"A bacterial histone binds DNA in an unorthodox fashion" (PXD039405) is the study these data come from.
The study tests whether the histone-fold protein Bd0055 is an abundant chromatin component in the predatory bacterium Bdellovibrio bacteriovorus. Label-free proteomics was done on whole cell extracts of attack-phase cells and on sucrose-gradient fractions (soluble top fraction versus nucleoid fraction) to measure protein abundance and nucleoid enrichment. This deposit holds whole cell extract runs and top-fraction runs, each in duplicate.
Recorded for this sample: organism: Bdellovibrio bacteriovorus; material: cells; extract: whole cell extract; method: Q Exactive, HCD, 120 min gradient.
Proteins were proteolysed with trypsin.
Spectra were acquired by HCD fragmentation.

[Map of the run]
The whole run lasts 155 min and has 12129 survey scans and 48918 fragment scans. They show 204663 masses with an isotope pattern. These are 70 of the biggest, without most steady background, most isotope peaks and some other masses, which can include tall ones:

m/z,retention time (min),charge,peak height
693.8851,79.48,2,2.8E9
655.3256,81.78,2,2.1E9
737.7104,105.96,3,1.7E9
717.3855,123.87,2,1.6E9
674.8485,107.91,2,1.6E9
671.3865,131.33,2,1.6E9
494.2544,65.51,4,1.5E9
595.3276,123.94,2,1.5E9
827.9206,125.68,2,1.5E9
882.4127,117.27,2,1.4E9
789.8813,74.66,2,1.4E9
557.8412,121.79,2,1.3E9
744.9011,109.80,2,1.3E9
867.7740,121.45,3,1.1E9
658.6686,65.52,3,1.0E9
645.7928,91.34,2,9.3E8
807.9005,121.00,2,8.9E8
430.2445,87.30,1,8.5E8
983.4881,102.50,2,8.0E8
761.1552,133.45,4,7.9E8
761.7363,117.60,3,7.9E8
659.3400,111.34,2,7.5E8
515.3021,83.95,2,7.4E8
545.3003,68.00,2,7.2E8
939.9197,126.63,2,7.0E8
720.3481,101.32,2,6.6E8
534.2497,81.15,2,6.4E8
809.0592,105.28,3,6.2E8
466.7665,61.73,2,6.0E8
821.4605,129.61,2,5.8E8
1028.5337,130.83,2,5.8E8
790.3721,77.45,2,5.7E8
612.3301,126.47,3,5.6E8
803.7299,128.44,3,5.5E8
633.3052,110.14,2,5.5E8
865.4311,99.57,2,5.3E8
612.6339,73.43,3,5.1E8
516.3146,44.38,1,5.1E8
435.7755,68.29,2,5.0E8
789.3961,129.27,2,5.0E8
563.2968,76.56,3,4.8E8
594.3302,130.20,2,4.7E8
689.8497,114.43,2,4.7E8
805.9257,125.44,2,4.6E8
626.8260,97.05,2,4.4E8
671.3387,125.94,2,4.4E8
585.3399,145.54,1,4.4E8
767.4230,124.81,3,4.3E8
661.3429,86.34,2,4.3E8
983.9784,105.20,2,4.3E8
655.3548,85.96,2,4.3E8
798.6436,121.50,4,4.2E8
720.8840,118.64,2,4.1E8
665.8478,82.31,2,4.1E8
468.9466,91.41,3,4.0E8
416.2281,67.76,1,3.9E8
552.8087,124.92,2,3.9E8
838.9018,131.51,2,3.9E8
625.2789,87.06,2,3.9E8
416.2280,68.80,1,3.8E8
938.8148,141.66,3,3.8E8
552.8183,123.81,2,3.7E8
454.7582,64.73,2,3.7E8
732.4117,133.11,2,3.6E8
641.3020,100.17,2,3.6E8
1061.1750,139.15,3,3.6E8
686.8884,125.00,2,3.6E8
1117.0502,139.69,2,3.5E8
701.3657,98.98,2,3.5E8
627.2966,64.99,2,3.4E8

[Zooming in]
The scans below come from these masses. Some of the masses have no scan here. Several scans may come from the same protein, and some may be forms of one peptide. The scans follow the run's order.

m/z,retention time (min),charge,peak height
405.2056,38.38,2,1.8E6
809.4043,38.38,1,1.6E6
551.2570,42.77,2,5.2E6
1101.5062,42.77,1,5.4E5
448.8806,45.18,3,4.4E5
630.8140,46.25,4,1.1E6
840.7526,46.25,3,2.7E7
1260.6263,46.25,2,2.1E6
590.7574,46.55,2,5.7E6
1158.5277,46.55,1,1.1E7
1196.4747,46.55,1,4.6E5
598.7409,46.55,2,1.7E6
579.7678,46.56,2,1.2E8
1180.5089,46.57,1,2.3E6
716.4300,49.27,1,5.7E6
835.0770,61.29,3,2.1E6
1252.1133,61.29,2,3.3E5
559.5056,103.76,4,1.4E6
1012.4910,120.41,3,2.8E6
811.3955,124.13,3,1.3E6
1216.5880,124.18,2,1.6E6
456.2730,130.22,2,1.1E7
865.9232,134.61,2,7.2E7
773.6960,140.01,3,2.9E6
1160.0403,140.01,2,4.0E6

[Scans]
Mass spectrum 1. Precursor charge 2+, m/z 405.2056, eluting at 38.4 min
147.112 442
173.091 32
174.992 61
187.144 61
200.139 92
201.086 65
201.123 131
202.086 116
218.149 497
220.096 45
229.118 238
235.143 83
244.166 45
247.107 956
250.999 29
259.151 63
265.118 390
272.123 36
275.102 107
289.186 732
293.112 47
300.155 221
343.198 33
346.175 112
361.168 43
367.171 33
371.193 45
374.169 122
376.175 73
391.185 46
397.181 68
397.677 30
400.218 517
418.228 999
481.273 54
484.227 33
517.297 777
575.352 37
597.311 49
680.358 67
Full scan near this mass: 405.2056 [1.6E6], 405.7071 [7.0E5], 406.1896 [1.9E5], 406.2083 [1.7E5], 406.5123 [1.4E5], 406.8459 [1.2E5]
Call: EYVEAAK 99%
Marked peaks: 418.23 [y(4)], 517.30 [y(5)], 289.19 [y(3)], 400.22 [y(4)-H2O], 218.15 [y(2)], 147.11 [y(1)], 265.12 [a(2)], 229.12 [int(VE)], 300.16 [int(VEA)], 201.12 [y(2)-NH3], 374.17 [b(3)-H2O], 275.10 [b(2)-H2O], 200.14 [y(2)-H2O], 680.36 [y(6)], 201.09 [int(EA)], 259.15 [y(5)(2+)], 293.11 [b(2)], 371.19 [int(VEAA)], 272.12 [int(EAA)], 173.09 [int(EA-CO)]

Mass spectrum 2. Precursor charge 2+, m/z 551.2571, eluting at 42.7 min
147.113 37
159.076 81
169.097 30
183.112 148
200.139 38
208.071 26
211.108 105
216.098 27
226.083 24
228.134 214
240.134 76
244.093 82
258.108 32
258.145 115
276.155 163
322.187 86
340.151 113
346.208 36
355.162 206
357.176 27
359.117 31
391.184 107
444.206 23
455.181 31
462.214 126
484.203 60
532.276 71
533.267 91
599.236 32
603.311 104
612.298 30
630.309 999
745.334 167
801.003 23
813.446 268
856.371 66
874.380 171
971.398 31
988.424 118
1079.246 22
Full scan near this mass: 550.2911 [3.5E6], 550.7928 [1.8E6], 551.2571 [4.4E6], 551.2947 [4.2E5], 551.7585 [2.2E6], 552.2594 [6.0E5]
Call: LNEDPAADEK 99%
Marked peaks: 630.31 [y(6)], 228.13 [b(2)], 355.16 [int(DPAA)], 874.38 [y(8)], 745.33 [y(7)], 276.16 [y(2)], 462.21 [y(4)], 988.42 [y(9)], 258.15 [y(2)-H2O], 340.15 [b(3)-NH3], 391.18 [y(3)], 211.11 [b(2)-NH3], 244.09 [int(NE)], 240.13 [int(PAA)], 856.37 [y(8)-H2O], 484.20 [int(PAADE)], 200.14 [a(2)], 147.11 [y(1)], 258.11 [int(AAD)], 971.40 [y(9)-NH3], 359.12 [int(NED)], 455.18 [b(4)-NH3], 169.10 [int(PA)], 612.30 [y(6)-H2O], 357.18 [b(3)], 216.10 [int(NE-CO)], 226.08 [int(NE-H2O)], 444.21 [y(4)-H2O]

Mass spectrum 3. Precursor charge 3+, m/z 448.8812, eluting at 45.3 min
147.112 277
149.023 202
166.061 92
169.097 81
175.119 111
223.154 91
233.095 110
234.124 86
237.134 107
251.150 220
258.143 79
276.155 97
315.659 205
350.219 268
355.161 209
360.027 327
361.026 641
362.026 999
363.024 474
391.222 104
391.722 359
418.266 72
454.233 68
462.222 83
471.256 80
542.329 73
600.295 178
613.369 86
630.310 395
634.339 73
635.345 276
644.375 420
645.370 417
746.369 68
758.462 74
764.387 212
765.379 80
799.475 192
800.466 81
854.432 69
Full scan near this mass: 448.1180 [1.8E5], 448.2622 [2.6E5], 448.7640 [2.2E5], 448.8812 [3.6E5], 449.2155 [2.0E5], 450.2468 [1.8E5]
Compared with scan 2, the neutral mass is about 243.12 Da heavier. Recurring here: scan 2's y(1), y(2), y(4) and y(6). Shifted by that mass: that scan's b(2) to 471.26 (b(4) here), b(3) to 600.30 (b(5) here).
Call: K(cm)GLNEDPAADEK 70%; anything else 30%
Marked peaks: 630.31 [y(6)], 147.11 [y(1)], 315.66 [y(6)(2+)], 600.30 [b(5)], 276.16 [y(2)], 462.22 [y(4)], 471.26 [b(4)], 258.14 [y(2)-H2O], 454.23 [b(4)-NH3]

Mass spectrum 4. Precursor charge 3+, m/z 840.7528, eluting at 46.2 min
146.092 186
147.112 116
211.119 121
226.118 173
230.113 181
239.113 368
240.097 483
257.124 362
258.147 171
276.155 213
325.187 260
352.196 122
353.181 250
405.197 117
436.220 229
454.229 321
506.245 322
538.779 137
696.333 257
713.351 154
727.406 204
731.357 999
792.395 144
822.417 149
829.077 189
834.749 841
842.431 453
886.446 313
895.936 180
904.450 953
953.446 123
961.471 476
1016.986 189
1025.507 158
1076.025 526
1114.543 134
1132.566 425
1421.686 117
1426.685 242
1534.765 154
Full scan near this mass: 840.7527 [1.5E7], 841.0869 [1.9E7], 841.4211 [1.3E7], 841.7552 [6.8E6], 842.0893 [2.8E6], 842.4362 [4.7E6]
Call: QQITQNPQRPVNEQQPQTEEK 99%
Marked peaks: 731.36 [y(6)], 904.45 [y(15)(2+)], 834.75 [parent-H2O(3+)], 1076.03 [y(18)(2+)], 240.10 [b(2)-NH3], 961.47 [y(16)(2+)], 1132.57 [y(19)(2+)], 239.11 [b(2)-H2O], 257.12 [b(2)], 506.25 [y(4)], 454.23 [b(4)-NH3], 886.45 [b(15)-H2O(2+)], 696.33 [b(6)-NH3], 353.18 [b(3)-NH3], 1426.69 [y(12)], 276.16 [y(2)], 1016.99 [y(17)-NH3(2+)], 230.11 [int(TQ)], 895.94 [y(15)-NH3(2+)], 226.12 [int(PQ)], 258.15 [y(2)-H2O], 1025.51 [y(17)(2+)], 713.35 [b(6)], 822.42 [b(14)-H2O(2+)], 792.40 [b(7)-H2O], 538.78 [b(9)-H2O(2+)], 1114.54 [b(19)-NH3(2+)], 352.20 [b(3)-H2O], 405.20 [y(3)], 147.11 [y(1)]

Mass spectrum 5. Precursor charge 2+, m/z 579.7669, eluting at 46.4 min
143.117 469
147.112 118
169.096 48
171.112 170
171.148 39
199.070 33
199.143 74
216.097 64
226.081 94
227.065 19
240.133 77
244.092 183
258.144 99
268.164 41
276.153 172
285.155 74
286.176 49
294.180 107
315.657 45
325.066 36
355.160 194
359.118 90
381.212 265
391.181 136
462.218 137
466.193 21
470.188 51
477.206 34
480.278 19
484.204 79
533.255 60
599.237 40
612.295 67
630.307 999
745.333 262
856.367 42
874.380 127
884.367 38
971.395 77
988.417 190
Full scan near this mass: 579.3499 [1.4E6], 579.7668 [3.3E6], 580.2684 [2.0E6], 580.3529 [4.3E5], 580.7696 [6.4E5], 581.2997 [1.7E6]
Relative to scan 2, this peptide measures about 57.02 Da heavier. Recurring here: that scan's y(1), y(2), y(3), y(4), y(6), y(7), y(8) and y(9). Shifted by that mass: scan 2's b(2) to 285.16 (b(3) here).
Call: GLNEDPAADEK 99%
Marked peaks: 630.31 [y(6)], 143.12 [a(2)], 745.33 [y(7)], 355.16 [int(DPAA)], 988.42 [y(9)], 244.09 [int(NE)], 276.15 [y(2)], 171.11 [b(2)], 462.22 [y(4)], 391.18 [y(3)], 874.38 [y(8)], 147.11 [y(1)], 258.14 [y(2)-H2O], 226.08 [int(NE-H2O)], 359.12 [int(NED)], 484.20 [int(PAADE)], 971.40 [y(9)-NH3], 240.13 [int(PAA)], 285.16 [b(3)], 612.30 [y(6)-H2O], 216.10 [int(NE-CO)], 533.26 [y(5)], 169.10 [int(PA)], 315.66 [y(6)(2+)], 856.37 [y(8)-H2O]

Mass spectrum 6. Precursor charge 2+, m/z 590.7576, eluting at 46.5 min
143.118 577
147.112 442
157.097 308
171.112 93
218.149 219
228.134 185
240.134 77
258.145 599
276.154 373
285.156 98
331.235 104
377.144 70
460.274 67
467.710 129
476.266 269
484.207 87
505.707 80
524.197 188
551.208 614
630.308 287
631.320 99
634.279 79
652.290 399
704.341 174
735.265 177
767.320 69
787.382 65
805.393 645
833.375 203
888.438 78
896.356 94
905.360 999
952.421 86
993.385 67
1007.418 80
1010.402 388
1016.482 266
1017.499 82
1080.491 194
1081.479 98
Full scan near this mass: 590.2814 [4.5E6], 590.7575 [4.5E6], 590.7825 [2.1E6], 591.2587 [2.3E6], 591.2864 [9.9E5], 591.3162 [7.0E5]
Against scan 5, this peptide measures about 21.98 Da heavier. Shared peaks include that scan's b(2), b(3), y(1) and y(2). Moved by the same mass: scan 5's y(4) to 484.21, y(6) to 652.29, y(7) to 767.32, y(8) to 896.36, y(9) to 1010.40.
Call: GLNEDPAADEK and a sodium ion in place of a proton (+21.982 Da), position not fixed by the fragments 90%
Marked peaks: 905.36 [b(9)], 258.15 [y(2)-H2O], 143.12 [a(2)], 147.11 [y(1)], 652.29 [y(6)], 1010.40 [y(9)], 276.15 [y(2)], 228.13 [int(LN)], 285.16 [b(3)], 896.36 [y(8)], 171.11 [b(2)], 484.21 [y(4)], 505.71 [y(9)(2+)], 634.28 [y(6)-H2O], 240.13 [int(PAA)], 377.14 [int(PAAD(na))], 767.32 [y(7)], 993.39 [y(9)-NH3]

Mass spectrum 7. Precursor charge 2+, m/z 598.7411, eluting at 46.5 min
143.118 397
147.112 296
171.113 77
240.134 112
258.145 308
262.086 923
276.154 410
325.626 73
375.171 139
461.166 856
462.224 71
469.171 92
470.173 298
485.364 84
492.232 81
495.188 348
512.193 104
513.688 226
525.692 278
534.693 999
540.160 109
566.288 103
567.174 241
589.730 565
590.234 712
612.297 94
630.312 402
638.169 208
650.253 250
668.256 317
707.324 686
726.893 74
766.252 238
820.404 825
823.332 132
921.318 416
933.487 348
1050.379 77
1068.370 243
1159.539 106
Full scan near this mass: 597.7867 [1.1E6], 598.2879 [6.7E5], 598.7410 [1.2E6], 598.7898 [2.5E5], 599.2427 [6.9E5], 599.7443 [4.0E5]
Relative to scan 5, this peptide measures about 37.95 Da heavier. The peaks in common include scan 5's b(2), y(1), y(2), y(4) and y(6).
Call: GLNEDPAADEK with a calcium ion in place of two protons (+37.947 Da); the site is not settled 90%
Marked peaks: 590.23 [parent-NH3(2+)], 589.73 [parent-H2O(2+)], 921.32 [b(9)], 276.15 [y(2)], 630.31 [y(6)], 143.12 [a(2)], 258.15 [y(2)-H2O], 147.11 [y(1)], 567.17 [b(5)], 513.69 [y(9)(2+)], 240.13 [int(PAA)], 612.30 [y(6)-H2O], 171.11 [b(2)], 1050.38 [b(10)], 462.22 [y(4)]

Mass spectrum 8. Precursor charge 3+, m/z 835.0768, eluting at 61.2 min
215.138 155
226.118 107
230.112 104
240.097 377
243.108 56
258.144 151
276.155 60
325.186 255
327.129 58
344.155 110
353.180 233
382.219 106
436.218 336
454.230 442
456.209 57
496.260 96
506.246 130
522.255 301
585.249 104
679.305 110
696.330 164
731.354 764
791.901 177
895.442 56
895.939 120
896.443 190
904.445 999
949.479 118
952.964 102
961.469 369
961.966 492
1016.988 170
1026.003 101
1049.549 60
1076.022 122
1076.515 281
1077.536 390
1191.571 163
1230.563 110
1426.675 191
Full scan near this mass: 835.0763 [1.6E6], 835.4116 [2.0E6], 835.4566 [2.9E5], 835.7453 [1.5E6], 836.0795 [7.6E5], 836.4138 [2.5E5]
Against scan 4, the neutral mass is about 17.03 Da lighter. The peaks in common include scan 4's y(2), y(4), y(6), y(12), y(15)(2+), y(16)(2+) and y(18)(2+). Shifted by that mass: that scan's b(2) to 240.10, b(6) to 696.33.
Call: (pyro)-QQITQNPQRPVNEQQPQTEEK 99%
Marked peaks: 904.45 [y(15)(2+)], 731.35 [y(6)], 961.97 [y(16)(2+) M+1], 454.23 [b(4)], 1077.54 [b(9)], 240.10 [b(2)], 961.47 [y(16)(2+)], 436.22 [b(4)-H2O], 1076.52 [y(18)(2+) M+1], 325.19 [a(3)], 353.18 [b(3)], 1426.68 [y(12)], 896.44 [y(15)-NH3(2+) M+1], 791.90 [y(13)(2+)], 1016.99 [y(17)-NH3(2+)], 696.33 [b(6)], 215.14 [int(IT)], 258.14 [y(2)-H2O], 506.25 [y(4)], 1076.02 [y(18)(2+)], 895.94 [y(15)-NH3(2+)], 344.16 [int(TQN)], 1230.56 [y(10)], 679.31 [b(6)-NH3], 226.12 [int(PQ)], 382.22 [int(PQR)], 585.25 [int(PQTEE)], 230.11 [int(TQ)], 952.96 [y(16)-NH3(2+)], 496.26 [int(NPQR)], 276.16 [y(2)], 1049.55 [a(9)], 456.21 [int(PQTE)], 895.44 [y(15)-H2O(2+)], 243.11 [int(QN)]

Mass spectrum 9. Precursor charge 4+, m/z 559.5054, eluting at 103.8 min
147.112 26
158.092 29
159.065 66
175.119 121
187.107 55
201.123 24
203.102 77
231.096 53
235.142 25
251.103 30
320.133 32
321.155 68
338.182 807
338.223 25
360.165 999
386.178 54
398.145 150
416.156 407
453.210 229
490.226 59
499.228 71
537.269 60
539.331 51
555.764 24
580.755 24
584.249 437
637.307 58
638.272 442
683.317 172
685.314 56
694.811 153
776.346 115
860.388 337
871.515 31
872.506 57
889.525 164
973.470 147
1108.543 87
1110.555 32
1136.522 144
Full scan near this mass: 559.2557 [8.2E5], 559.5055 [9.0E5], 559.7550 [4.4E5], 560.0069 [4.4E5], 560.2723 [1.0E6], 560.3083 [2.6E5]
Call: DYHPTAFGRDDIYVMDYR picked at isotope +1 99%
Marked peaks: 338.18 [y(2)], 638.27 [b(11)(2+)], 584.25 [y(4)], 416.16 [b(3)], 453.21 [y(3)], 683.32 [y(5)], 694.81 [b(12)(2+)], 398.15 [b(3)-H2O], 175.12 [y(1)], 776.35 [b(13)(2+)], 499.23 [int(YHPT)], 321.16 [y(2)-NH3], 251.10 [a(2)], 158.09 [y(1)-NH3], 580.76 [b(10)(2+)]

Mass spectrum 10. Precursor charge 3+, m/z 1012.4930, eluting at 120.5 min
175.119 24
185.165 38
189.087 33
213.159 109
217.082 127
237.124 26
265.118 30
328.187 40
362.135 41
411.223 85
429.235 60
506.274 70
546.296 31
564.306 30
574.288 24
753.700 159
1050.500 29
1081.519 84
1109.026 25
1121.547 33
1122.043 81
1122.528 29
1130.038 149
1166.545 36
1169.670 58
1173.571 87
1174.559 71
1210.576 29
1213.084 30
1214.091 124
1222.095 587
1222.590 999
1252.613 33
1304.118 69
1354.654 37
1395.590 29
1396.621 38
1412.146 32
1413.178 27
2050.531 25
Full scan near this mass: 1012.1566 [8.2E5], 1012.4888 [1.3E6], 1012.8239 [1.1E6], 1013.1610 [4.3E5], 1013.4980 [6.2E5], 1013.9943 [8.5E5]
Call: LVDTYPSPPTQVNWLGTDESGRDVMTR picked at isotope +1 90%
Marked peaks: 1222.59 [y(22)(2+) M+1], 1222.10 [y(22)(2+)], 1130.04 [y(20)(2+)], 213.16 [b(2)], 1173.57 [y(21)(2+)], 411.22 [b(4)-H2O], 1081.52 [y(19)(2+)], 506.27 [y(4)], 429.24 [b(4)], 328.19 [b(3)], 185.17 [a(2)], 1213.08 [y(22)-H2O(2+)], 1050.50 [y(9)], 175.12 [y(1)], 574.29 [b(5)-H2O]

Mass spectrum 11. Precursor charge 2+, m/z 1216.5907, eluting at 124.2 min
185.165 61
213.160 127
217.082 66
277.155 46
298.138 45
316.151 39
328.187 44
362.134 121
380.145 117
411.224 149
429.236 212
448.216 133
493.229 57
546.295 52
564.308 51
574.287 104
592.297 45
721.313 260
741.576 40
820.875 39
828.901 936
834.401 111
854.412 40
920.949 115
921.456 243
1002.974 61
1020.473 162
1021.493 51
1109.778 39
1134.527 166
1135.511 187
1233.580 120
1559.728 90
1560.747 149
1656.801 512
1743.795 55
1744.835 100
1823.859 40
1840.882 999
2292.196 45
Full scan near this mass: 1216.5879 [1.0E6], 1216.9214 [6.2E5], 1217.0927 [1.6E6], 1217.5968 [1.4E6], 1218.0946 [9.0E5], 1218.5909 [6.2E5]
Call: LVDTYPSPPTQVNWLGTDESGR 99%
Marked peaks: 1840.88 [y(17)], 828.90 [y(15)(2+)], 1656.80 [y(15)], 721.31 [y(7)], 921.46 [y(17)(2+) M+1], 429.24 [b(4)], 1134.53 [y(10)], 1020.47 [y(9)], 411.22 [b(4)-H2O], 448.22 [y(4)], 213.16 [b(2)], 362.13 [int(DTY-H2O)], 1233.58 [y(11)], 380.15 [int(DTY)], 920.95 [y(17)(2+)], 834.40 [y(8)], 574.29 [b(5)-H2O], 1559.73 [y(14)], 217.08 [int(DT)], 185.17 [a(2)], 592.30 [b(5)], 298.14 [int(VDT-H2O)], 328.19 [b(3)], 1823.86 [y(17)-NH3], 316.15 [int(VDT)]

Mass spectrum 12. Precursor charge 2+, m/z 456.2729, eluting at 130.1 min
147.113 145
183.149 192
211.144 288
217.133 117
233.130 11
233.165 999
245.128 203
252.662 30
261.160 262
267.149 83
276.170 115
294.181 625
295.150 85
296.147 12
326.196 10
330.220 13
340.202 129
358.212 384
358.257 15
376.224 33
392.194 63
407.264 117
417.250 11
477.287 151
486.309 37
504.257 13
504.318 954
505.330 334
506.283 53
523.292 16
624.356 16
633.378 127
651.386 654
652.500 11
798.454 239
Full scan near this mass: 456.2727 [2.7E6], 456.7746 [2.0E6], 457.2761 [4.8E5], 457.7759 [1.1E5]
Call: LFFPLFK 99%
Marked peaks: 233.17 [a(2)], 504.32 [y(4)], 651.39 [y(5)], 294.18 [y(2)], 358.21 [int(FPL)], 211.14 [int(PL)], 261.16 [b(2)], 798.45 [y(6)], 245.13 [int(FP)], 183.15 [int(PL-CO)], 147.11 [y(1)], 217.13 [int(FP-CO)], 407.26 [y(3)], 276.17 [y(2)-H2O], 392.19 [int(FFP)], 486.31 [y(4)-H2O], 252.66 [y(4)(2+)], 326.20 [y(5)(2+)]

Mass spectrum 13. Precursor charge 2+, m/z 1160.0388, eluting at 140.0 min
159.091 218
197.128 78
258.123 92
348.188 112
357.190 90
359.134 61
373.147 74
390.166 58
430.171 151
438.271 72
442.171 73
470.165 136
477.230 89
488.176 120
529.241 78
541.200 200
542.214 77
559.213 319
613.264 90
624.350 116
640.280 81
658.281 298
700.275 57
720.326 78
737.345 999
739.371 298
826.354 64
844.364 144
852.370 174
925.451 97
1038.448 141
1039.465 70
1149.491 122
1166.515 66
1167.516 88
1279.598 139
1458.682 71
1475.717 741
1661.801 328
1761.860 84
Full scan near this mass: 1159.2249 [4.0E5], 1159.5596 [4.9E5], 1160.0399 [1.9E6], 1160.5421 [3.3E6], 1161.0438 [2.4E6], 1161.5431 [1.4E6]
Call: EGDWAVWPVIQWDPYESNK 99%
Marked peaks: 737.35 [y(6)], 1475.72 [y(12)], 1661.80 [y(13)], 559.21 [b(5)], 658.28 [b(6)], 159.09 [immonium W], 541.20 [b(5)-H2O], 852.37 [y(7)], 430.17 [int(QWD)], 844.36 [b(7)], 1038.45 [y(8)], 1279.60 [y(10)], 470.17 [b(4)-H2O], 1149.49 [y(9)-NH3], 488.18 [b(4)], 624.35 [int(PVIQW)], 348.19 [y(3)], 258.12 [int(WA)], 357.19 [int(WAV)], 477.23 [y(4)], 1167.52 [y(9) M+1], 640.28 [b(6)-H2O], 197.13 [int(PV)], 720.33 [y(6)-NH3], 438.27 [int(PVIQ)], 1458.68 [y(12)-NH3], 1166.52 [y(9)], 826.35 [b(7)-H2O], 359.13 [int(GDW)], 390.17 [int(PYE)]

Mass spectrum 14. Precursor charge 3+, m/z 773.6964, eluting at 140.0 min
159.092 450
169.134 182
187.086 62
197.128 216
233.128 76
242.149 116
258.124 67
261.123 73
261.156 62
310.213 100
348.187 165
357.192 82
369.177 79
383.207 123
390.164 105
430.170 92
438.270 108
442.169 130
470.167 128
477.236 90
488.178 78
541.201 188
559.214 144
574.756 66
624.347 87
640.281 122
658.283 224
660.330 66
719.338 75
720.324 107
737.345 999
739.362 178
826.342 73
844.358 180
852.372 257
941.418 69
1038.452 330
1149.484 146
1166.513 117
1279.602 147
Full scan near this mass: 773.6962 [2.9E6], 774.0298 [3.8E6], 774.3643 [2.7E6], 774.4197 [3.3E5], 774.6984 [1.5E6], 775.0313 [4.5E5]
The same neutral mass as scan 13, at another charge and at about the same time. Shared peaks include scan 13's b(6), b(7), y(3), y(6), y(7), y(8), y(9) and y(10).
Call: EGDWAVWPVIQWDPYESNK 99%
Marked peaks: 737.35 [y(6)], 159.09 [immonium W], 1038.45 [y(8)], 852.37 [y(7)], 658.28 [b(6)], 197.13 [int(PV)], 541.20 [b(5)-H2O], 169.13 [int(PV-CO)], 844.36 [b(7)], 348.19 [y(3)], 1279.60 [y(10)], 1149.48 [y(9)-NH3], 559.21 [b(5)], 470.17 [b(4)-H2O], 383.21 [int(VWP)], 1166.51 [y(9)], 242.15 [int(IQ)], 438.27 [int(PVIQ)], 720.32 [y(6)-NH3], 390.16 [int(PYE)], 310.21 [int(PVI)], 430.17 [int(QWD)], 624.35 [int(PVIQW)], 357.19 [int(WAV)], 369.18 [y(6)(2+)], 488.18 [b(4)], 233.13 [int(PY-CO)], 719.34 [y(6)-H2O], 261.12 [int(PY)], 941.42 [b(8)], 258.12 [int(WA)], 574.76 [y(9)-H2O(2+)], 261.16 [y(2)]

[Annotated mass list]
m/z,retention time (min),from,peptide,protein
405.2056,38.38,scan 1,EYVEAAK,dppC
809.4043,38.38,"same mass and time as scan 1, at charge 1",EYVEAAK,dppC
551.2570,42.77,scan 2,LNEDPAADEK,tatA
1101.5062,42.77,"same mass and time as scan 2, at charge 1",LNEDPAADEK,tatA
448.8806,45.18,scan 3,K(cm)GLNEDPAADEK (uncertain),"tatA, if the peptide is right"
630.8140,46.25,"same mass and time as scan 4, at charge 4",QQITQNPQRPVNEQQPQTEEK,tatA
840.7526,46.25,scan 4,QQITQNPQRPVNEQQPQTEEK,tatA
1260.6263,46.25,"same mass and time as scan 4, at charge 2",QQITQNPQRPVNEQQPQTEEK,tatA
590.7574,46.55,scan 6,GLNEDPAADEK with a sodium ion in place of a proton (+21.982 Da); the site is not settled,tatA
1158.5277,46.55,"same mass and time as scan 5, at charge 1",GLNEDPAADEK,tatA
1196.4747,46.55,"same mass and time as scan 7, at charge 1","GLNEDPAADEK and a calcium ion in place of two protons (+37.947 Da), position not fixed by the fragments",tatA
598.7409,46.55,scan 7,GLNEDPAADEK with a calcium ion in place of two protons (+37.947 Da) (unlocalised),tatA
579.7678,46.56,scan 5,GLNEDPAADEK,tatA
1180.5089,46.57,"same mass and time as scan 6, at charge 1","GLNEDPAADEK, carrying a sodium ion in place of a proton (+21.982 Da) at an undetermined site",tatA
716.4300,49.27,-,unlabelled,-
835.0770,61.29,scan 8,(pyro)-QQITQNPQRPVNEQQPQTEEK,tatA
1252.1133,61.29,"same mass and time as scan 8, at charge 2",(pyro)-QQITQNPQRPVNEQQPQTEEK,tatA
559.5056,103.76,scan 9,DYHPTAFGRDDIYVMDYR picked at isotope +1,dppC
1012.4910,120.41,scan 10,LVDTYPSPPTQVNWLGTDESGRDVMTR picked at isotope +1,dppC
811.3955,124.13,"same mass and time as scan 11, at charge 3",LVDTYPSPPTQVNWLGTDESGR,dppC
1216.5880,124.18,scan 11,LVDTYPSPPTQVNWLGTDESGR,dppC
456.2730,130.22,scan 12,LFFPLFK,dppC
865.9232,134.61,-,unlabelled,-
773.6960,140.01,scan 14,EGDWAVWPVIQWDPYESNK,dppC
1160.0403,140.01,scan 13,EGDWAVWPVIQWDPYESNK,dppC

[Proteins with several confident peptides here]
- Scans 1, 9, 10, 11, 12, 13 and 14: 6 peptides of Dipeptide transport system permease protein (dppC, Q6MQU7). These scans cover residues 59-83, 89-134 and 232-238 of its 339 residues.
- Scans 2, 4, 5, 6, 7 and 8: 3 peptides of Sec-independent protein translocase protein TatA (tatA, Q6MK41). These scans cover residues 41-51 and 55-75 of its 81 residues. Scan 3 may belong here too.